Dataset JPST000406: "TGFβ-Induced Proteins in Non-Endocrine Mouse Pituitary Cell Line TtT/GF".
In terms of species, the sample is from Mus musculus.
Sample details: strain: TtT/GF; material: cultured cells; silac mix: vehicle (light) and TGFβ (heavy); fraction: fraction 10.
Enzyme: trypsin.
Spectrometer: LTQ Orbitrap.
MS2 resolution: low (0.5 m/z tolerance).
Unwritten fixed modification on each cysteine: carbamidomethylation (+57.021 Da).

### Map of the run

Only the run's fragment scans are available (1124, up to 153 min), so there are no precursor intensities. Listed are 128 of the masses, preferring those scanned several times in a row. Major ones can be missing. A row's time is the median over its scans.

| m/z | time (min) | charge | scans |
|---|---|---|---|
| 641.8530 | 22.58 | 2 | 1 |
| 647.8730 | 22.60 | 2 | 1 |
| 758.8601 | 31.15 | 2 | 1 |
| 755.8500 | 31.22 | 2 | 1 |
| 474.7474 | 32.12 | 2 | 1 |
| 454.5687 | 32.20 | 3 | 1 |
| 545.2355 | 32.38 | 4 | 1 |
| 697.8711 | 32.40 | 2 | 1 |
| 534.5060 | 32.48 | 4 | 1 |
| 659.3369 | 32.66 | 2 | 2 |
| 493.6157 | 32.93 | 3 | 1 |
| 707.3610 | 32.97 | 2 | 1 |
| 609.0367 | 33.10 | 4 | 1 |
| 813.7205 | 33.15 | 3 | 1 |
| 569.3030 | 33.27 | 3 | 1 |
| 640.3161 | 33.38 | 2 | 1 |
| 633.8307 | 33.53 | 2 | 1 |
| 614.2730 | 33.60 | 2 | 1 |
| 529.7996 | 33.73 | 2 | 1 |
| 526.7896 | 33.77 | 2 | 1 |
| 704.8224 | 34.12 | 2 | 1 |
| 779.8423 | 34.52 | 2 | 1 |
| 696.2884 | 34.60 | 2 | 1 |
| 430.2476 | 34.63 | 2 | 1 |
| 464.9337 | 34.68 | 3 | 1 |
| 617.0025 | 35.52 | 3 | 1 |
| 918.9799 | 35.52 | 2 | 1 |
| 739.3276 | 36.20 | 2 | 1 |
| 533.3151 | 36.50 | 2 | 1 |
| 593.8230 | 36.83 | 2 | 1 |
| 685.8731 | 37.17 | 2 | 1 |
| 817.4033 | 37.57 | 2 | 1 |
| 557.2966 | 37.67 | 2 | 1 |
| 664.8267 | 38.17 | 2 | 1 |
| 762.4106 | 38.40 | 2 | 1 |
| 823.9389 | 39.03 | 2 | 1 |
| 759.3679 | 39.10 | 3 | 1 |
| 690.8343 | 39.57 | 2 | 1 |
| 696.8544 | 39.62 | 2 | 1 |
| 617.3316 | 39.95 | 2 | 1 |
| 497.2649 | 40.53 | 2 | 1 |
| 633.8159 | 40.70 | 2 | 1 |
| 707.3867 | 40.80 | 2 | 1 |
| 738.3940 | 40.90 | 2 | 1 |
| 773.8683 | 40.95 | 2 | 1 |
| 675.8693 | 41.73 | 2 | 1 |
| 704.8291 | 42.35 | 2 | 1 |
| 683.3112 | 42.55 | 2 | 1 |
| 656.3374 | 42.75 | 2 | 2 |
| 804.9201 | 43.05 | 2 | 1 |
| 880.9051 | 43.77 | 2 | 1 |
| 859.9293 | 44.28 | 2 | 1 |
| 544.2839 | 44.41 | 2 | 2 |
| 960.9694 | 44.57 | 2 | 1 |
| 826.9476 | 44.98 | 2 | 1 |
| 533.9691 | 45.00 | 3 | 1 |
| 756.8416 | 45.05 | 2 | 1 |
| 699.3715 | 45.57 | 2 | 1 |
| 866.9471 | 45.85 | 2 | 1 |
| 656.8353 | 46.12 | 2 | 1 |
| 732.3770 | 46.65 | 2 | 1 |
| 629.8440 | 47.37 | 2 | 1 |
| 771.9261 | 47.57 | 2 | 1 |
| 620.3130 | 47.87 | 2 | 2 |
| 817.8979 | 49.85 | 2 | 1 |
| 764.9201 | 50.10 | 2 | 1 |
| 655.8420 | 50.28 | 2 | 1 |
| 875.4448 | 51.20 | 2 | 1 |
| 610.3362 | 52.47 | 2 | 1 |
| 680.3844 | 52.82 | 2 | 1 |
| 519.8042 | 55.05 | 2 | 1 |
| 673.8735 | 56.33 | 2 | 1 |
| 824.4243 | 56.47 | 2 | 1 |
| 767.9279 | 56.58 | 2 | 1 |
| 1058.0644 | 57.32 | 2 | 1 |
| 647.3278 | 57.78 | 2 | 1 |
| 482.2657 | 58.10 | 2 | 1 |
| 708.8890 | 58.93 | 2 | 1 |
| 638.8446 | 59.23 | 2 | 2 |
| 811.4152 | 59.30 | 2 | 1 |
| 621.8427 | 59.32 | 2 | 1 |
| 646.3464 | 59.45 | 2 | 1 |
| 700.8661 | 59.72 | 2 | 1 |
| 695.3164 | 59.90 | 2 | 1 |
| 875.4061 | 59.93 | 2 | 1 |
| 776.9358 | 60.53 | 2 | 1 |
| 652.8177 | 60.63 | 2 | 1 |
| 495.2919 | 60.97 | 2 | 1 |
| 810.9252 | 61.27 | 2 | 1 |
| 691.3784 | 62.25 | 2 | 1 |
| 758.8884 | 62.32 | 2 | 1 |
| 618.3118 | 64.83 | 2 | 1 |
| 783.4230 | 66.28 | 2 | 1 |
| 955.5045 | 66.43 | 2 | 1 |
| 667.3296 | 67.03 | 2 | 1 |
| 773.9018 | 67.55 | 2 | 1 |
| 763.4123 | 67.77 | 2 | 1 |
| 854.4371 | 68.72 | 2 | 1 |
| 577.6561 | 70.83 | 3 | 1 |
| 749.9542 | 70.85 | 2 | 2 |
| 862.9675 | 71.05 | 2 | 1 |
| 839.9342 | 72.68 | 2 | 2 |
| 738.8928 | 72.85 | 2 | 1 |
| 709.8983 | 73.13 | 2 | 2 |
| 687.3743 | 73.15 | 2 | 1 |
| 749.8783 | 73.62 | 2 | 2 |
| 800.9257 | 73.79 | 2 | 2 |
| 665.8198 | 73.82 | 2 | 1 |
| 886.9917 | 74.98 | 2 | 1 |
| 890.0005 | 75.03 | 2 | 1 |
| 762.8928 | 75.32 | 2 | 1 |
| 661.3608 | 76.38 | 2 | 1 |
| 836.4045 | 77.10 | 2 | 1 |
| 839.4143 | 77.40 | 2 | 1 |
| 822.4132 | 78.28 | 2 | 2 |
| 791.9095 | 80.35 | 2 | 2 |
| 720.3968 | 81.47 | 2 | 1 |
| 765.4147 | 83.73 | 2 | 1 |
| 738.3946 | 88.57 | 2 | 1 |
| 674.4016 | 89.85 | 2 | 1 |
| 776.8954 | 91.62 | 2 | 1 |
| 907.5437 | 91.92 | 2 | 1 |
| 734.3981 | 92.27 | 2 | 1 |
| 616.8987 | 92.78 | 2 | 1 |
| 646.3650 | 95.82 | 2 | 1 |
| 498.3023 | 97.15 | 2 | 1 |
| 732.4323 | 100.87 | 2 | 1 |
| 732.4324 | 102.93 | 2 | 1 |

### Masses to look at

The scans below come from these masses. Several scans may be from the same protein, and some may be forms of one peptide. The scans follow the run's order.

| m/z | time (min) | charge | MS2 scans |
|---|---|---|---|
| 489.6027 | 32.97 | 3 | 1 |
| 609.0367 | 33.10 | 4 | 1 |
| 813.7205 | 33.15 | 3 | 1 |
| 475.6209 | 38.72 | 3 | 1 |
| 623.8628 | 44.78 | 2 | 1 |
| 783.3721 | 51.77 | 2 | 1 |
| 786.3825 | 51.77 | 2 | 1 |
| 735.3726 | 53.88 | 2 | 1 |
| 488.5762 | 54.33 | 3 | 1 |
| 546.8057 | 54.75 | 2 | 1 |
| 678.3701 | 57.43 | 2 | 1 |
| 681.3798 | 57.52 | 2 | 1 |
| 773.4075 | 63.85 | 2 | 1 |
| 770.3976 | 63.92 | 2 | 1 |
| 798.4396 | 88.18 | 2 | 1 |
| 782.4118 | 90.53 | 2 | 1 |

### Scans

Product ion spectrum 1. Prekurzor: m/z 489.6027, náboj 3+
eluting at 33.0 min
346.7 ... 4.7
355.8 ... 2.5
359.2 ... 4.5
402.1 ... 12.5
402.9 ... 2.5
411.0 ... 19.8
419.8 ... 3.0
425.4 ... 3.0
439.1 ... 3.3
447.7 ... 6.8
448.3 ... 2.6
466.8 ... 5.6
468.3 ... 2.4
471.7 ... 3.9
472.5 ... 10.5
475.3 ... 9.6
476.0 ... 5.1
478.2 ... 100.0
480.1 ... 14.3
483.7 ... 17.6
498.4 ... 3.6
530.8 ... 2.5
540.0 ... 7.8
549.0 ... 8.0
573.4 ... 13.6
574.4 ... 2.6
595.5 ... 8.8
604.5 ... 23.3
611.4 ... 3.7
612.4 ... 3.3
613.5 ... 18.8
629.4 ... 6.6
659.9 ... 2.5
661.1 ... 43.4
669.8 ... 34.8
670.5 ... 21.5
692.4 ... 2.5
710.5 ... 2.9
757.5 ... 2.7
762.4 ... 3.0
Shortlist:
1) KLEEEQHTLLAR	0.99
Source protein: Inhibitor of nuclear factor kappa-B kinase-interacting protein (Ikbip, Q9DBZ1)
Peak annotations: 359.2 y_3 | 472.5 y_4 | 573.4 y_5 | 710.5 y_6 | 355.8 y_6²⁺ | 419.8 y_7²⁺ | 549.0 y_9²⁺ | 613.5 y_10²⁺ | 669.8 y_11²⁺ | 629.4 b_5 | 757.5 b_6 | 498.4 b_8²⁺ | 411.0 y_7-H2O²⁺ | 475.3 y_8-H2O²⁺ | 604.5 y_10-H2O²⁺ | 661.1 y_11-H2O²⁺ | 483.7 p-H2O³⁺ | 574.4 y_5 isotope

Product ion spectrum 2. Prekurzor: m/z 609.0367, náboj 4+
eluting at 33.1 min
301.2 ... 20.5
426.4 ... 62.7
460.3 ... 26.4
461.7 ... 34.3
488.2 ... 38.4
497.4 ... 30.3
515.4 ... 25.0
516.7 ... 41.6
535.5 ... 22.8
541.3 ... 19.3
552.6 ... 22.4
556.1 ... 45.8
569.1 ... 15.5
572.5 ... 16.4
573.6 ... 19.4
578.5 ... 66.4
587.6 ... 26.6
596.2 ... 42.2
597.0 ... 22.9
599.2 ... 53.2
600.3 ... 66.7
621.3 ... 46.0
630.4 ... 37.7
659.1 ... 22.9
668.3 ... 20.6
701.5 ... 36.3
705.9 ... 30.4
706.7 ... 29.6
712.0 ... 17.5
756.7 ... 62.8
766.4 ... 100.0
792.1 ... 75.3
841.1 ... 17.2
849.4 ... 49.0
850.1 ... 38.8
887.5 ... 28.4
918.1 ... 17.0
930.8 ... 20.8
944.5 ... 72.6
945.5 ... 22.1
Shortlist:
1) HYQAVHDAGNDSGHGGEAGLALTR	0.99
Source protein: Early endosome antigen 1 (Eea1, Q8BL66)
Peak annotations: 460.3 y_4 | 630.4 y_6 | 701.5 y_7 | 887.5 y_9 | 944.5 y_10 | 541.3 y_11²⁺ | 756.7 y_16²⁺ | 792.1 y_17²⁺ | 849.4 y_18²⁺ | 918.1 y_19²⁺ | 712.0 y_22³⁺ | 766.4 y_23³⁺ | 301.2 b_2 | 599.2 b_5 | 426.4 b_7²⁺ | 461.7 b_8²⁺ | 497.4 b_14³⁺ | 535.5 b_16³⁺ | 578.5 b_17³⁺ | 930.8 b_19²⁺ | 668.3 b_13-NH3²⁺ or b_13-H2O²⁺ | 945.5 y_10 isotope

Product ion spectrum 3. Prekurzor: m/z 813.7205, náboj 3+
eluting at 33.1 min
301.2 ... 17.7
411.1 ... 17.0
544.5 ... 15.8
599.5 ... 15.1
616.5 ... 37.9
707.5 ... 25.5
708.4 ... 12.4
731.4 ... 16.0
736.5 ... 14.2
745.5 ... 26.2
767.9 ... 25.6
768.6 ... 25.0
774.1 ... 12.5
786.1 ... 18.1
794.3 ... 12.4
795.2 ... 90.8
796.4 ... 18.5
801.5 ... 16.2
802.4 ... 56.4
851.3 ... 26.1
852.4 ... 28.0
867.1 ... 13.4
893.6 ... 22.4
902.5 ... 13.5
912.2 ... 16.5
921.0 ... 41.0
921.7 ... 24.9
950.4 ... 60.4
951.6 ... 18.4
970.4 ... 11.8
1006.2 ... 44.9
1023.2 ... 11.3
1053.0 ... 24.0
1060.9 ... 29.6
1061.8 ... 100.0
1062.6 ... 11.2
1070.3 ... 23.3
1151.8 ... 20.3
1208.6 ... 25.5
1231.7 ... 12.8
Relative to scan 2, this peptide measures about 6.02 Da heavier. Recurring here: scan 2's b_2 and b_5. Moved by the same mass, divided by the ion's charge: scan 2's y_7 to 707.5, y_9 to 893.6, y_10 to 950.4, y_11²⁺ to 544.5, y_17²⁺ to 795.2.
Shortlist:
1) HYQAVHDAGNDSGHGGEAGLALTR[+6.0201]	0.99
Source protein: Early endosome antigen 1 (Eea1, Q8BL66)
Peak annotations: 707.5 y_7 | 893.6 y_9 | 950.4 y_10 | 544.5 y_11²⁺ | 1231.7 y_13 | 616.5 y_13²⁺ | 795.2 y_17²⁺ | 852.4 y_18²⁺ | 921.0 y_19²⁺ | 970.4 y_20²⁺ | 1006.2 y_21²⁺ | 1070.3 y_22²⁺ | 1151.8 y_23²⁺ | 301.2 b_2 | 599.5 b_5 | 736.5 b_6 | 851.3 b_7 | 1208.6 b_11 | 745.5 b_14²⁺ | 774.1 b_15²⁺ | 802.4 b_16²⁺ | 867.1 b_17²⁺ | 902.5 b_18²⁺ | 1023.2 b_21²⁺ | 786.1 y_17-H2O²⁺ | 912.2 y_19-H2O²⁺ | 708.4 y_7 isotope | 951.6 y_10 isotope

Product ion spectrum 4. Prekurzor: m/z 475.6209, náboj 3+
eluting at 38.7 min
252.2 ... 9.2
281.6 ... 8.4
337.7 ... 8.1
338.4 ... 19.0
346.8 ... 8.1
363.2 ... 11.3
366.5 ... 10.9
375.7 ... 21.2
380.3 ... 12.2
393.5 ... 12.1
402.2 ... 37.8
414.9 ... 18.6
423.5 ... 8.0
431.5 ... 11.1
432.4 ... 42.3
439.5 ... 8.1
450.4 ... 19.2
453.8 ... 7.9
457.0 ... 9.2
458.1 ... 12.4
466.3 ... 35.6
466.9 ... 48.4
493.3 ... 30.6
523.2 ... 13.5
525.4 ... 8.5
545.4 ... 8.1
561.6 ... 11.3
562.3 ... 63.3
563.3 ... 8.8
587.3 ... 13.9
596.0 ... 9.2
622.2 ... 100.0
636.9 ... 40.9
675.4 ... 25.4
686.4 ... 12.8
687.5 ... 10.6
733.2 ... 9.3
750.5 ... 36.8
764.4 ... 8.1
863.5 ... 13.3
Shortlist:
1) K[+6.0201]VEAQLQELQVK[+6.0201]	0.99
Source protein: Myosin-9 (Myh9, Q8VDD5)
Peak annotations: 252.2 y_2 | 380.3 y_3 | 493.3 y_4 | 622.2 y_5 | 750.5 y_6 | 375.7 y_6²⁺ | 863.5 y_7 | 432.4 y_7²⁺ | 363.2 b_3 | 562.3 b_5 | 281.6 b_5²⁺ | 675.4 b_6 | 338.4 b_6²⁺ | 402.2 b_7²⁺ | 466.9 b_8²⁺ | 636.9 b_11²⁺ | 587.3 b_10²⁺ or y_10-H2O²⁺ | 563.3 b_5 isotope

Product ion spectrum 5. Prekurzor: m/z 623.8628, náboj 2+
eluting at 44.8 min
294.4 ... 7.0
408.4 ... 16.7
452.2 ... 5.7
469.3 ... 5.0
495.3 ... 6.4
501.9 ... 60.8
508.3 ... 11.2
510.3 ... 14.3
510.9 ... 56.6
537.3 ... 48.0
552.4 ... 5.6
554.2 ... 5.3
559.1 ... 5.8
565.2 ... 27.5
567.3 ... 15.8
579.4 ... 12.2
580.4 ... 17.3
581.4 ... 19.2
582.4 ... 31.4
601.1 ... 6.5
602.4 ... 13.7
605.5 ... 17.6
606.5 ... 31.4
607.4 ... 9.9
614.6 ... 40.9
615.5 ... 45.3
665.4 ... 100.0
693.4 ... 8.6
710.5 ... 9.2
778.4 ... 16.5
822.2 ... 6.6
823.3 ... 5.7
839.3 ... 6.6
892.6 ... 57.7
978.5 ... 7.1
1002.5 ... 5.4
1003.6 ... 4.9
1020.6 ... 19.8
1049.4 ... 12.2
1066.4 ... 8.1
Shortlist:
1) LLQNIQENIR[+6.0201]	0.99
Source protein: Immunity-related GTPase family M protein 1 (Irgm1, Q60766)
Peak annotations: 294.4 y_2 | 408.4 y_3 | 537.3 y_4 | 665.4 y_5 | 778.4 y_6 | 892.6 y_7 | 1020.6 y_8 | 510.9 y_8²⁺ | 567.3 y_9²⁺ | 469.3 b_4 | 582.4 b_5 | 710.5 b_6 | 839.3 b_7 | 1066.4 b_9 | 1002.5 y_8-H2O | 452.2 b_4-NH3 | 693.4 b_6-NH3 | 614.6 p-H2O²⁺

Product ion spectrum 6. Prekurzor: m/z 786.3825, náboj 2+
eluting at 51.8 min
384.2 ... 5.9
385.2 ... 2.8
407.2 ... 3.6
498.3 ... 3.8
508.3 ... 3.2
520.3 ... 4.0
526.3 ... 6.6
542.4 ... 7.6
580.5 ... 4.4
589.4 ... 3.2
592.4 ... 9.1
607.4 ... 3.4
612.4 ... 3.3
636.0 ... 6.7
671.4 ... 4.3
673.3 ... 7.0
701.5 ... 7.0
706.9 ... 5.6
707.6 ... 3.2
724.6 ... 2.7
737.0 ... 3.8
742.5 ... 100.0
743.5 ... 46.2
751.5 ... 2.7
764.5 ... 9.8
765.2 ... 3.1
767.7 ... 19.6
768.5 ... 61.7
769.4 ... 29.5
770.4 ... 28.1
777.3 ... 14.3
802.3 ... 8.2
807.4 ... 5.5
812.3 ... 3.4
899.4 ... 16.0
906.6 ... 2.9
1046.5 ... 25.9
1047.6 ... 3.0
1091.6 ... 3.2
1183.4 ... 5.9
Shortlist:
1) VAMSHFEPSEYIR[+6.0201]	0.99
Source protein: Aconitate hydratase, mitochondrial (Aco2, Q99KI0)
Peak annotations: 770.4 y_6 | 1046.5 y_8 | 592.4 y_9²⁺ | 636.0 y_10²⁺ | 701.5 y_11²⁺ | 737.0 y_12²⁺ | 526.3 b_5 | 802.3 b_7 | 508.3 b_5-H2O | 498.3 a_5 | 899.4 y_7 or b_8 | 777.3 p-H2O²⁺ | 1047.6 y_8 isotope

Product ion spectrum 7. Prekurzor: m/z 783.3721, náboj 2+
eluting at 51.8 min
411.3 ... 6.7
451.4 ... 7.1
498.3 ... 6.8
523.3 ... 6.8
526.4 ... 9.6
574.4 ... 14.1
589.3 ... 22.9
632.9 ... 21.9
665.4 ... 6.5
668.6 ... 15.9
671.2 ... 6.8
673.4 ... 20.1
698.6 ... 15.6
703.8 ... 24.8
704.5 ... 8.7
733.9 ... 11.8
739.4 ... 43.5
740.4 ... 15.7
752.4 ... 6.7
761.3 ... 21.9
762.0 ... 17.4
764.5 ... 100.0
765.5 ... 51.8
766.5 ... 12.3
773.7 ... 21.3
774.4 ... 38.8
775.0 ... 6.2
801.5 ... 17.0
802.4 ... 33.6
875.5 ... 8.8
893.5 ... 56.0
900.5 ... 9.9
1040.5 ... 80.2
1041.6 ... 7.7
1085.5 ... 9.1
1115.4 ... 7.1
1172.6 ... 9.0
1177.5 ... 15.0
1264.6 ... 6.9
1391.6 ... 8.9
Against scan 6, the neutral mass is about 6.02 Da lighter. Shared peaks include that scan's b_5 and b_7. Shifted by that mass, divided by the ion's charge: scan 6's y_6 to 764.5, y_8 to 1040.5, y_9²⁺ to 589.3, y_10²⁺ to 632.9, y_11²⁺ to 698.6.
Shortlist:
1) VAMSHFEPSEYIR	0.99
Source protein: Aconitate hydratase, mitochondrial (Aco2, Q99KI0)
Peak annotations: 451.4 y_3 | 764.5 y_6 | 893.5 y_7 | 1040.5 y_8 | 1177.5 y_9 | 589.3 y_9²⁺ | 1264.6 y_10 | 632.9 y_10²⁺ | 698.6 y_11²⁺ | 733.9 y_12²⁺ | 526.4 b_5 | 673.4 b_6 | 802.4 b_7 | 1115.4 b_10 | 1391.6 b_12 | 875.5 y_7-H2O | 498.3 a_5 | 774.4 p-H2O²⁺ | 765.5 y_6 isotope | 1041.6 y_8 isotope

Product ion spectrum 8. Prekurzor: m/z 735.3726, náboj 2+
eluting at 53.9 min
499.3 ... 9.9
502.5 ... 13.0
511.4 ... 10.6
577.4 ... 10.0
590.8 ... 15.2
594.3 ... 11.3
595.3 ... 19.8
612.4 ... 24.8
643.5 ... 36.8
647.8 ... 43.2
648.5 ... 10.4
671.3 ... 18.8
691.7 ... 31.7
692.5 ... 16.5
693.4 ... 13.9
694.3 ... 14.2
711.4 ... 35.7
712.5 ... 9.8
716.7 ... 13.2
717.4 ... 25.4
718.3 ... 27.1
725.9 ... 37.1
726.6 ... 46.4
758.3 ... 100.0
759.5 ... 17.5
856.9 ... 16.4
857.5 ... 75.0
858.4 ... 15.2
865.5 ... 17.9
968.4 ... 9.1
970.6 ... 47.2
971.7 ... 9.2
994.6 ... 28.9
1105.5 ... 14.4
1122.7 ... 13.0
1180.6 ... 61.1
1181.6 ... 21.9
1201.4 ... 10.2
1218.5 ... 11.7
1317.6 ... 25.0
Shortlist:
1) SPYQEFTDHLVK[+6.0201]	0.99
Source protein: Small ribosomal subunit protein uS5 (Rps2, P25444)
Peak annotations: 502.5 y_4 | 718.3 y_6 | 865.5 y_7 | 994.6 y_8 | 1122.7 y_9 | 643.5 y_10²⁺ | 968.4 b_8 | 1105.5 b_9 | 1218.5 b_10 | 1317.6 b_11 | 577.4 a_5 | 726.6 p-H2O²⁺

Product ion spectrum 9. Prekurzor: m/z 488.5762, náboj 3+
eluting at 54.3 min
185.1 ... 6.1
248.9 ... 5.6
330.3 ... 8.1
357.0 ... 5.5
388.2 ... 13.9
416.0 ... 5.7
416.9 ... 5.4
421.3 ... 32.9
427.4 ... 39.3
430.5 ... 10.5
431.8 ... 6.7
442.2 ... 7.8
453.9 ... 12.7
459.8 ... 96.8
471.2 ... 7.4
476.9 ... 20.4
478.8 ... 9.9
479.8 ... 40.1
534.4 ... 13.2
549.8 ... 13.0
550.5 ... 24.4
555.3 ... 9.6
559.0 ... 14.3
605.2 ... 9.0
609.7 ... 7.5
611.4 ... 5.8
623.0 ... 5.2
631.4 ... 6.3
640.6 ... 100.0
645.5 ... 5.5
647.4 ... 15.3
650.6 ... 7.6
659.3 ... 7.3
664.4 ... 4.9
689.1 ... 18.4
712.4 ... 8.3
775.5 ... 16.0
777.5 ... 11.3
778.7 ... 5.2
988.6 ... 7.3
Relative to scan 8, this peptide measures about 6.02 Da lighter. Moved by the same mass, divided by the ion's charge: that scan's y_6 to 712.4, y_8 to 988.6, y_10²⁺ to 640.6.
Shortlist:
1) SPYQEFTDHLVK	0.99
Source protein: Small ribosomal subunit protein uS5 (Rps2, P25444)
Peak annotations: 248.9 y_4²⁺ | 611.4 y_5 | 712.4 y_6 | 357.0 y_6²⁺ | 430.5 y_7²⁺ | 988.6 y_8 | 559.0 y_9²⁺ | 640.6 y_10²⁺ | 689.1 y_11²⁺ | 459.8 y_11³⁺ | 185.1 b_2 | 605.2 b_5 | 609.7 b_10²⁺ | 659.3 b_11²⁺ | 549.8 y_9-H2O²⁺ | 631.4 y_10-H2O²⁺ | 330.3 y_8³⁺ or b_3-H2O | 421.3 y_7-H2O²⁺ or y_10-H2O³⁺ | 427.4 b_7²⁺ or y_10³⁺

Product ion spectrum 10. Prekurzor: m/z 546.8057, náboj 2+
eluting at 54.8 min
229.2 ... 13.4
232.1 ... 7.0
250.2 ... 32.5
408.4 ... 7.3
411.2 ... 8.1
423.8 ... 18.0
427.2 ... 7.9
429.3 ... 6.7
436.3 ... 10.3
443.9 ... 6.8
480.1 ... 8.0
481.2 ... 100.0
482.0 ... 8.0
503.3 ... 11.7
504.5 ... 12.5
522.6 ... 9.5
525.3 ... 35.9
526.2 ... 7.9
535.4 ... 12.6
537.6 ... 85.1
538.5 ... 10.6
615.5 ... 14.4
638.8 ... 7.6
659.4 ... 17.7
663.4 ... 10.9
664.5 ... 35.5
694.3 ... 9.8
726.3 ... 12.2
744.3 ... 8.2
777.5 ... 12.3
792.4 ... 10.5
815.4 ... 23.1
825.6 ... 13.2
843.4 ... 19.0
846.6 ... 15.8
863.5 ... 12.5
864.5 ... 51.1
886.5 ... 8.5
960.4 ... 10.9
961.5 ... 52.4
Shortlist:
1) MPSLEVSVPK[+6.0201]	0.99
Source protein: AHNAK nucleoprotein (Ahnak, E9Q616)
Peak annotations: 250.2 y_2 | 436.3 y_4 | 535.4 y_5 | 664.5 y_6 | 777.5 y_7 | 864.5 y_8 | 961.5 y_9 | 481.2 y_9²⁺ | 229.2 b_2 | 429.3 b_4 | 744.3 b_7 | 843.4 b_8 | 232.1 y_2-H2O | 846.6 y_8-H2O | 411.2 b_4-H2O | 537.6 p-H2O²⁺

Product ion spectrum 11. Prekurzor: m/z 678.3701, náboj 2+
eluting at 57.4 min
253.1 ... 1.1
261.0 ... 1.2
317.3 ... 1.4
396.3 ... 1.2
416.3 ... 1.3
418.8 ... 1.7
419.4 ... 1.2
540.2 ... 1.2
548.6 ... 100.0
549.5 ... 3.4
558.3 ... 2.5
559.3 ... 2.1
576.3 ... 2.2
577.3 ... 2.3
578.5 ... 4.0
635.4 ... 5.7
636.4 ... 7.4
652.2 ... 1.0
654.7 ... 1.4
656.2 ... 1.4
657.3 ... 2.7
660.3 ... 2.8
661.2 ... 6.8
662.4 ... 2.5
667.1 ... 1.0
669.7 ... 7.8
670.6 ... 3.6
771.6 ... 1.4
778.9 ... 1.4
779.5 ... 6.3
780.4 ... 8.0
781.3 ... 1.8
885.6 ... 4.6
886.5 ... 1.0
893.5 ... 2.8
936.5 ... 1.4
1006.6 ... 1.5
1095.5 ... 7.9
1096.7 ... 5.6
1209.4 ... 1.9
Shortlist:
1) MEPLNNLQVAVK	0.99
Source protein: AP-2 complex subunit beta (Ap2b1, Q9DBG3) (or a close relative)
Peak annotations: 657.3 y_6 | 885.6 y_8 | 1095.5 y_10 | 548.6 y_10²⁺ | 886.5 y_8 isotope | 1096.7 y_10 isotope

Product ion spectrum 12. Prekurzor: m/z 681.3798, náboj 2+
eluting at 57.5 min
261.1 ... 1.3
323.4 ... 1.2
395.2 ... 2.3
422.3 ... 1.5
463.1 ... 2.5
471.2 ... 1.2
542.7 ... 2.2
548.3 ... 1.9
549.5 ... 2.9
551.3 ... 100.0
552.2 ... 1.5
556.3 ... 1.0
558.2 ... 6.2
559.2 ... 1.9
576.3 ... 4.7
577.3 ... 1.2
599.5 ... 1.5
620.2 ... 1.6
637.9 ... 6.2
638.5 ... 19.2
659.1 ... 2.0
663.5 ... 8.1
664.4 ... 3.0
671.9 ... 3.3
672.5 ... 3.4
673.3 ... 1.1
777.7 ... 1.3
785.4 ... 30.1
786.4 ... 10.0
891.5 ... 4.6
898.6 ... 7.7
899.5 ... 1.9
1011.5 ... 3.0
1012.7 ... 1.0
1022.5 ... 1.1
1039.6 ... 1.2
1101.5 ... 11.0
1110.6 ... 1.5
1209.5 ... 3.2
Relative to scan 11, this peptide measures about 6.02 Da heavier. Moved by the same mass, divided by the ion's charge: scan 11's y_6 to 663.5, y_8 to 891.5, y_10 to 1101.5, y_10²⁺ to 551.3.
Shortlist:
1) MEPLNNLQVAVK[+6.0201]	0.99
Source protein: AP-2 complex subunit beta (Ap2b1, Q9DBG3) (or a close relative)
Peak annotations: 663.5 y_6 | 891.5 y_8 | 1101.5 y_10 | 551.3 y_10²⁺ | 1110.6 b_10 | 1209.5 b_11 | 1011.5 a_9 | 672.5 p-H2O²⁺ | 664.4 y_6 isotope

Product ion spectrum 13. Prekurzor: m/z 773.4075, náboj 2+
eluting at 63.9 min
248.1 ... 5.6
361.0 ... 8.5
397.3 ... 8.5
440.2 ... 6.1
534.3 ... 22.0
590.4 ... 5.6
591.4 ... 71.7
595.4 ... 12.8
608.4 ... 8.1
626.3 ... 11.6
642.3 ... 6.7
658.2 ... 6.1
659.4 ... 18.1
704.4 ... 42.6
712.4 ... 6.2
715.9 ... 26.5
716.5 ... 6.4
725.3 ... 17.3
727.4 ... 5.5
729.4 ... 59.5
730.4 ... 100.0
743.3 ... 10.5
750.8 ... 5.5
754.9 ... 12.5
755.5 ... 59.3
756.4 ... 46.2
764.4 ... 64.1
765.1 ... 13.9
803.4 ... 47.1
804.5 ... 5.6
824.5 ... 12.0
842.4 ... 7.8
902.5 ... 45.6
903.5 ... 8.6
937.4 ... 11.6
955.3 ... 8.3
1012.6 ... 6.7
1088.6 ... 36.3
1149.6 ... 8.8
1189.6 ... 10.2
Shortlist:
1) DLGATWVVLGHSER[+6.0201]	0.99
Source protein: Triosephosphate isomerase (Tpi1, P17751)
Peak annotations: 397.3 y_3 | 534.3 y_4 | 591.4 y_5 | 704.4 y_6 | 803.4 y_7 | 902.5 y_8 | 1088.6 y_9 | 1189.6 y_10 | 595.4 y_10²⁺ | 659.4 y_12²⁺ | 715.9 y_13²⁺ | 743.3 b_7 | 842.4 b_8 | 955.3 b_9 | 1012.6 b_10 | 1149.6 b_11 | 440.2 b_5-H2O | 626.3 b_6-H2O | 725.3 b_7-H2O | 824.5 b_8-H2O | 937.4 b_9-H2O | 764.4 p-H2O²⁺ | 804.5 y_7 isotope | 903.5 y_8 isotope

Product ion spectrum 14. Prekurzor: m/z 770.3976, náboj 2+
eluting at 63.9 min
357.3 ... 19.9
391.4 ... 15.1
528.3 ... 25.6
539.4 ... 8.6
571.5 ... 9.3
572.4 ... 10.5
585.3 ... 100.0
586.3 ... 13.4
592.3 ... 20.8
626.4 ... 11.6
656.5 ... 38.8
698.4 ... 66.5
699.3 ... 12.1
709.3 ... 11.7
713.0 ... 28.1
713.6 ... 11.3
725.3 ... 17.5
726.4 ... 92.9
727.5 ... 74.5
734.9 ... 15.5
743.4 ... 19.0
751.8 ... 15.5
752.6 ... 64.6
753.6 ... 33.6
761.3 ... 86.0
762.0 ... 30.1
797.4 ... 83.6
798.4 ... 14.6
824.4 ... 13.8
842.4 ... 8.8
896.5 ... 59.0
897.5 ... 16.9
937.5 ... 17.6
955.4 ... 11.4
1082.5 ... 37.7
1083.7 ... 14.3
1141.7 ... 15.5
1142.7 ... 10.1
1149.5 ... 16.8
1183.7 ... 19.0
Against scan 13, this peptide measures about 6.02 Da lighter. Recurring here: scan 13's b_7, b_8, b_9 and b_11. Moved by the same mass: scan 13's y_3 to 391.4, y_4 to 528.3, y_5 to 585.3, y_6 to 698.4, y_7 to 797.4.
Shortlist:
1) DLGATWVVLGHSER	0.99
Source protein: Triosephosphate isomerase (Tpi1, P17751)
Peak annotations: 391.4 y_3 | 528.3 y_4 | 585.3 y_5 | 698.4 y_6 | 797.4 y_7 | 896.5 y_8 | 1082.5 y_9 | 1183.7 y_10 | 592.3 y_10²⁺ | 656.5 y_12²⁺ | 713.0 y_13²⁺ | 357.3 b_4 | 743.4 b_7 | 842.4 b_8 | 955.4 b_9 | 1149.5 b_11 | 626.4 b_6-H2O | 725.3 b_7-H2O | 824.4 b_8-H2O | 937.5 b_9-H2O | 761.3 p-H2O²⁺ | 586.3 y_5 isotope | 699.3 y_6 isotope | 798.4 y_7 isotope | 897.5 y_8 isotope | 1083.7 y_9 isotope

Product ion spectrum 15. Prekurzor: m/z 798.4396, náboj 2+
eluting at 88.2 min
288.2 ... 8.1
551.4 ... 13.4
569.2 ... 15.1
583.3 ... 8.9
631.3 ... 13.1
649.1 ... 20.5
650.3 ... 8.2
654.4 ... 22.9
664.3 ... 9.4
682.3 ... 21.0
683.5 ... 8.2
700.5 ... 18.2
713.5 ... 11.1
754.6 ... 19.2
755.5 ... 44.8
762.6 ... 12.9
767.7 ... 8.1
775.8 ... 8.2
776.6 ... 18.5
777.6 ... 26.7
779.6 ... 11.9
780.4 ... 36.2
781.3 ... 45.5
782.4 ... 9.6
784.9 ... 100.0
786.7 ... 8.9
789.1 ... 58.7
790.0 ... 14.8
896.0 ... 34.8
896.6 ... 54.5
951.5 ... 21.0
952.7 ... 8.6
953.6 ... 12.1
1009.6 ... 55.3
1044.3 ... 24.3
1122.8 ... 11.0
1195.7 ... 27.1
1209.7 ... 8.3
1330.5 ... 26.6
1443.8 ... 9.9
Shortlist:
1) TEGLSVLNQAM[+15.9949]AVIK[+6.0201]	0.99
Source protein: Eukaryotic translation initiation factor 2 subunit 1 (Eif2s1, Q6ZWX6)
Peak annotations: 583.3 y_5 | 654.4 y_6 | 896.6 y_8 | 1009.6 y_9 | 1195.7 y_11 | 288.2 b_3 | 700.5 b_7 | 1443.8 b_14 | 569.2 b_6-H2O | 682.3 b_7-H2O | 789.1 p-H2O²⁺ | 683.5 b_7-H2O isotope

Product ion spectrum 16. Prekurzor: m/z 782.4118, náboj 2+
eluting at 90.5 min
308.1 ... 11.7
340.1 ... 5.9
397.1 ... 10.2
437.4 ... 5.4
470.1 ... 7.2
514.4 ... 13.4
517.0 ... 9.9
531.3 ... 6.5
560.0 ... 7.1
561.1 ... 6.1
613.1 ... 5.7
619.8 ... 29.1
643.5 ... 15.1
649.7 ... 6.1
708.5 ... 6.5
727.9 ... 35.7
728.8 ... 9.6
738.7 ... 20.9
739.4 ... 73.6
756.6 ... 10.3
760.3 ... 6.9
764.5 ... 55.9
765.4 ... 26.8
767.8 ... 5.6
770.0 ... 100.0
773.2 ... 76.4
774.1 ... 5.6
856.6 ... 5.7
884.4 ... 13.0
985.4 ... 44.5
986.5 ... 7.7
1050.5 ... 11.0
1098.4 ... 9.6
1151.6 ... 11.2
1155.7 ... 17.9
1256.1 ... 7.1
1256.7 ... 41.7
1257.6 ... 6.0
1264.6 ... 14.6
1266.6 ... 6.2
Shortlist:
1) FCTGLTQIETLFK[+6.0201]	0.99
Source protein: Creatine kinase B-type (Ckb, Q04447)
Peak annotations: 514.4 y_4 | 643.5 y_5 | 756.6 y_6 | 884.4 y_7 | 985.4 y_8 | 1098.4 y_9 | 1155.7 y_10 | 1256.7 y_11 | 308.1 b_2 | 1050.5 b_9 | 1151.6 b_10 | 1264.6 b_11 | 739.4 y_6-NH3 | 619.8 y_11-H2O²⁺ | 773.2 p-H2O²⁺ | 986.5 y_8 isotope | 1257.6 y_11 isotope

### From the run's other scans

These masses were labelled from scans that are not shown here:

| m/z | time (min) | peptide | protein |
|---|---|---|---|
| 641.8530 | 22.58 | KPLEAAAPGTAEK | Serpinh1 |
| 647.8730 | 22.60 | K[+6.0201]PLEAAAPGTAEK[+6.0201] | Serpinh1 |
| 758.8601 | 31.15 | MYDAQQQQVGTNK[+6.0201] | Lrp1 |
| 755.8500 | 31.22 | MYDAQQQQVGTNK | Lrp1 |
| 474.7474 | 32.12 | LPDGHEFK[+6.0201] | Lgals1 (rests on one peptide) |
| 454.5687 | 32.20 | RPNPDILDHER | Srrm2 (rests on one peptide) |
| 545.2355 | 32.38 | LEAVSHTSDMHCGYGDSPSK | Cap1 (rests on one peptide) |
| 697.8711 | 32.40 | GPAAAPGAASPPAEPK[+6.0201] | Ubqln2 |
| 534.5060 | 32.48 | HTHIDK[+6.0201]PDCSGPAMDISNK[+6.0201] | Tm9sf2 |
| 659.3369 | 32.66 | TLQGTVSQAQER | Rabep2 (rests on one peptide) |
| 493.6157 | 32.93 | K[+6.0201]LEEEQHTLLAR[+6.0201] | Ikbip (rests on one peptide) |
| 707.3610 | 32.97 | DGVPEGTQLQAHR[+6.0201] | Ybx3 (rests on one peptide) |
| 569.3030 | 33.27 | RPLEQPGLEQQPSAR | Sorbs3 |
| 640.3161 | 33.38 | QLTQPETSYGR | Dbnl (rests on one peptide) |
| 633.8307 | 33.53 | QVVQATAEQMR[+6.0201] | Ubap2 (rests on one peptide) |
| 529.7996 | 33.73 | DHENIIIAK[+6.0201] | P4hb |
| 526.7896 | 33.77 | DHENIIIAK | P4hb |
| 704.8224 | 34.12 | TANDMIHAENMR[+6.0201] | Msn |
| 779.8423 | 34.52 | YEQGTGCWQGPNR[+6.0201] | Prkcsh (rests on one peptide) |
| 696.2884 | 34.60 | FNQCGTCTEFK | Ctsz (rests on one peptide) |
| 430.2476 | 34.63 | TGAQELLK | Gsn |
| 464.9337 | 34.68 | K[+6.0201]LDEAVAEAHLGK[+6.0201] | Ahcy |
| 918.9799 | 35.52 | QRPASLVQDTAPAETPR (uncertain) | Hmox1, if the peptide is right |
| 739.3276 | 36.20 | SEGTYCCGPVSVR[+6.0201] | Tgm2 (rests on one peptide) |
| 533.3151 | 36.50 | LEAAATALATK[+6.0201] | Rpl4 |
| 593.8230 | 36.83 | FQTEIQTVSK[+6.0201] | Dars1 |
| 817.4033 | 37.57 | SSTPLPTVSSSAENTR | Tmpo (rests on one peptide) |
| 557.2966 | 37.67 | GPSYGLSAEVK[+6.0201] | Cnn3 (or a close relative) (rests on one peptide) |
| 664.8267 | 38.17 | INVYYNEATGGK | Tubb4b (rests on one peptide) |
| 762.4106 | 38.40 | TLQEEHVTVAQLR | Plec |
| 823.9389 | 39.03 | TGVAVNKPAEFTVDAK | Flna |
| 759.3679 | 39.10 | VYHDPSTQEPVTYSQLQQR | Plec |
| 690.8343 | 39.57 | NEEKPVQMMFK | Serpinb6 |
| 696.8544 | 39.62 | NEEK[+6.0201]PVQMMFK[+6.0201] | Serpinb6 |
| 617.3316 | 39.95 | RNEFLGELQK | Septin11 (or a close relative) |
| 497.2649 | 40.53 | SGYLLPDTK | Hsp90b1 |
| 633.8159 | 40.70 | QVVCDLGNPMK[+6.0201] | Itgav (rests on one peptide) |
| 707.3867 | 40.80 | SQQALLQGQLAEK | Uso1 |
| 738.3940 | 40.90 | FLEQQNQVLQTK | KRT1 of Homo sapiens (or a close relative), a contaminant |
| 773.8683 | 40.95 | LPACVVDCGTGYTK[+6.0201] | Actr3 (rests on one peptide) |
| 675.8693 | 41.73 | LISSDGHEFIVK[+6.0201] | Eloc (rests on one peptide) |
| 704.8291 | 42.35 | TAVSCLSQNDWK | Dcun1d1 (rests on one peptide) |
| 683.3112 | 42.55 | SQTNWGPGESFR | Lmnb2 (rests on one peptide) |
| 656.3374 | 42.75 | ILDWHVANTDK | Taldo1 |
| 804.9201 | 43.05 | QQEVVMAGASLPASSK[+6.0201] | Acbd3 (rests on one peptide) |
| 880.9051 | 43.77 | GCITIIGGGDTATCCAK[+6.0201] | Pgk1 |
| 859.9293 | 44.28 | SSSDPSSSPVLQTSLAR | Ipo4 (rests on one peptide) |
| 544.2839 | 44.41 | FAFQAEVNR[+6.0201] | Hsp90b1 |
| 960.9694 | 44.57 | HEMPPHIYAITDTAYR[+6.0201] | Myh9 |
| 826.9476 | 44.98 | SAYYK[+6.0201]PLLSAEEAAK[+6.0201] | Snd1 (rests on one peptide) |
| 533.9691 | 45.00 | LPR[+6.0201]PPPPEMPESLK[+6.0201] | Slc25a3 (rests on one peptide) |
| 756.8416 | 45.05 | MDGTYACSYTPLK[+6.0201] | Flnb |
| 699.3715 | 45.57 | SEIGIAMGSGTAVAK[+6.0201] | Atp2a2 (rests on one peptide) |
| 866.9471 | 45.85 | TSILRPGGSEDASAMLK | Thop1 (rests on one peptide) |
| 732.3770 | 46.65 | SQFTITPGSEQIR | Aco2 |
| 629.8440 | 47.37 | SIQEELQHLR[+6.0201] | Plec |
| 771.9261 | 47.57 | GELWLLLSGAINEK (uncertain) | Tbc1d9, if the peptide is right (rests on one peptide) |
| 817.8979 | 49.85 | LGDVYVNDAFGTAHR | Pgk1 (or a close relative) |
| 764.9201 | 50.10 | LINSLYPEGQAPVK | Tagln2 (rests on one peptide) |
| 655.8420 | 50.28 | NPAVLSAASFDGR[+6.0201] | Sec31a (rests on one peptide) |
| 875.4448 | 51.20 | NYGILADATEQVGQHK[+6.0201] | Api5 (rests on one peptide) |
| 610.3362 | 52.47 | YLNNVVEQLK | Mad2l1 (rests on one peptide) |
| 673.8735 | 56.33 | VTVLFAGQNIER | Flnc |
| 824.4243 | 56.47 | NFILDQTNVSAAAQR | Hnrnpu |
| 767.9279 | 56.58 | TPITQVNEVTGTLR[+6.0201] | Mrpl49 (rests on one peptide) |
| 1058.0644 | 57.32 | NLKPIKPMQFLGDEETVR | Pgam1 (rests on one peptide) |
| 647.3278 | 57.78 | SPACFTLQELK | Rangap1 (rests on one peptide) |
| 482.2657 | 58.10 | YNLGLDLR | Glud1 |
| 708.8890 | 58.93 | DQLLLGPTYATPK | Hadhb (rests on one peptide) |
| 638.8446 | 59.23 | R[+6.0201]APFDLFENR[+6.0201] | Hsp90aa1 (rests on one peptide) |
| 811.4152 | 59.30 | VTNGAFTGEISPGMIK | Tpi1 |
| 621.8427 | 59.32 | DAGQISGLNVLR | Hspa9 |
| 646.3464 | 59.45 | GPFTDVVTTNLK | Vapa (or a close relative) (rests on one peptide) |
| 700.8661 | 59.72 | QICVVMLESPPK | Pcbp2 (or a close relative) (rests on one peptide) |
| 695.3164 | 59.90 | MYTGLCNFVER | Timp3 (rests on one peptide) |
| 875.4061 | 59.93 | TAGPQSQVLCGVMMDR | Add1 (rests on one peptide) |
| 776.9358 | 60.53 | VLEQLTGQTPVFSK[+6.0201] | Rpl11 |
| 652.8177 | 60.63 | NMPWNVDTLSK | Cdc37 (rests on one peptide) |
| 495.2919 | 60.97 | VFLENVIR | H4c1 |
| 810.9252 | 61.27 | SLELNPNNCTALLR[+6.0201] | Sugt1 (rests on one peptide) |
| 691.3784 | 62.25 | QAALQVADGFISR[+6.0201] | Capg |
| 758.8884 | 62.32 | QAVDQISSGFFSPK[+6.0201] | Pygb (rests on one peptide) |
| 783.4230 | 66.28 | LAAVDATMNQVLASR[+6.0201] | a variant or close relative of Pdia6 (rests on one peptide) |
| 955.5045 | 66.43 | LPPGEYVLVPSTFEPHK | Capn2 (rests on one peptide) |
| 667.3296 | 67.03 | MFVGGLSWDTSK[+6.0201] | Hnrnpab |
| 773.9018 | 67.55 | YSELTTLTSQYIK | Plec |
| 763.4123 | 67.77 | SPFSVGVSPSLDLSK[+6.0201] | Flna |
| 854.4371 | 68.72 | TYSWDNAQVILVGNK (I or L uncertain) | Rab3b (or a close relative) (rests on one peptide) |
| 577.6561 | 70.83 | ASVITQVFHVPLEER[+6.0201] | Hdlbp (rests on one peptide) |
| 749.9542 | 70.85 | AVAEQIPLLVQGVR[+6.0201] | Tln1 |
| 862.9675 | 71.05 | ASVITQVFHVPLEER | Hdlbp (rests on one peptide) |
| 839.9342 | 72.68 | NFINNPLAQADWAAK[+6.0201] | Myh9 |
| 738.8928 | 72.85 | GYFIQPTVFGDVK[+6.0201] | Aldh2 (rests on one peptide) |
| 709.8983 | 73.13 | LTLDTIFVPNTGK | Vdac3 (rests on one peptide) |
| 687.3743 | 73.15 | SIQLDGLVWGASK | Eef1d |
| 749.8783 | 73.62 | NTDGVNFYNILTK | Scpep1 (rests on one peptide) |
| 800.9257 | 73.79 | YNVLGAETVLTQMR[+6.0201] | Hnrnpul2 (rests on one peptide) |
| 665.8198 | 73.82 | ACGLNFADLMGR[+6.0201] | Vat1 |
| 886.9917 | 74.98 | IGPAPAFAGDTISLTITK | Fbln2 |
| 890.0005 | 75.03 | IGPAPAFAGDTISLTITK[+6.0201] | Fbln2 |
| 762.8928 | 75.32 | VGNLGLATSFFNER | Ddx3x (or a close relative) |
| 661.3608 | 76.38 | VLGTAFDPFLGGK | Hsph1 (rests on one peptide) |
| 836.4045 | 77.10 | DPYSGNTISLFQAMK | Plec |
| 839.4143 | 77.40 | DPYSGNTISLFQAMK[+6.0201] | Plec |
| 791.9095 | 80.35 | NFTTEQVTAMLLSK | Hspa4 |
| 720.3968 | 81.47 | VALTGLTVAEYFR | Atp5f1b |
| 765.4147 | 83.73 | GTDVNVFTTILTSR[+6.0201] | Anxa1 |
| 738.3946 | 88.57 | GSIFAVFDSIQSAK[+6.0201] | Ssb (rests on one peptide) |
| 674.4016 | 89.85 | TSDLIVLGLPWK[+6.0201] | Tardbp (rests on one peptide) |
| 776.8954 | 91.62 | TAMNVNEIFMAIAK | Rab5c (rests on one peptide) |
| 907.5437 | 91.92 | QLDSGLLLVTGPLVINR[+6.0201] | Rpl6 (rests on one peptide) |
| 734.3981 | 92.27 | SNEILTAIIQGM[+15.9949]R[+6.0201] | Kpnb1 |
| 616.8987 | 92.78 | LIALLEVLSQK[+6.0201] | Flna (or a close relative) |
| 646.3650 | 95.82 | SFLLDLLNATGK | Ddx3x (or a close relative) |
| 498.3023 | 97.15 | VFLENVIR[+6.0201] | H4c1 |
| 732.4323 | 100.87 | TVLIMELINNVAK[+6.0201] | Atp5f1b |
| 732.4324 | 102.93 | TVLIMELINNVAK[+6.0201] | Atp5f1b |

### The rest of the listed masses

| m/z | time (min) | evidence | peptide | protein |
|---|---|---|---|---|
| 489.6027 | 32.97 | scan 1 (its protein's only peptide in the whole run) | KLEEEQHTLLAR | Ikbip (rests on one peptide) |
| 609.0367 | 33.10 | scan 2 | HYQAVHDAGNDSGHGGEAGLALTR | Eea1 |
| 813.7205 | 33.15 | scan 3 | HYQAVHDAGNDSGHGGEAGLALTR[+6.0201] | Eea1 |
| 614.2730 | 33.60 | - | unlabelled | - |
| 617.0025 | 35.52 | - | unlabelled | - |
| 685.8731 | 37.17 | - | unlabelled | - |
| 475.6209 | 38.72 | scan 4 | K[+6.0201]VEAQLQELQVK[+6.0201] | Myh9 |
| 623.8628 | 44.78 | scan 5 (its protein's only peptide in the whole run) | LLQNIQENIR[+6.0201] | Irgm1 (rests on one peptide) |
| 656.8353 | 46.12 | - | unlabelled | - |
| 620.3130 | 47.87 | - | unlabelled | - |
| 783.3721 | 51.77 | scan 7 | VAMSHFEPSEYIR | Aco2 |
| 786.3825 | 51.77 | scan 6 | VAMSHFEPSEYIR[+6.0201] | Aco2 |
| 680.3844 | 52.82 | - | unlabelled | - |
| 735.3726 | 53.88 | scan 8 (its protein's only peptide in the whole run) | SPYQEFTDHLVK[+6.0201] | Rps2 (rests on one peptide) |
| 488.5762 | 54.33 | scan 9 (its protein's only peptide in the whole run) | SPYQEFTDHLVK | Rps2 (rests on one peptide) |
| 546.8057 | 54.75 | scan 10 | MPSLEVSVPK[+6.0201] | Ahnak |
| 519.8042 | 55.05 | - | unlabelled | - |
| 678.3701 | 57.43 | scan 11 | MEPLNNLQVAVK | Ap2b1 (or a close relative) |
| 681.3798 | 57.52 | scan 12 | MEPLNNLQVAVK[+6.0201] | Ap2b1 (or a close relative) |
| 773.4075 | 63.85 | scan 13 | DLGATWVVLGHSER[+6.0201] | Tpi1 |
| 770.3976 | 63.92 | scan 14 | DLGATWVVLGHSER | Tpi1 |
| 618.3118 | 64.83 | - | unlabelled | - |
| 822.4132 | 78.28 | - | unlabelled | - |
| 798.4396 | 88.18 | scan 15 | TEGLSVLNQAM[+15.9949]AVIK[+6.0201] | Eif2s1 |
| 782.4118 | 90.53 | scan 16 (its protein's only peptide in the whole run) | FCTGLTQIETLFK[+6.0201] | Ckb (rests on one peptide) |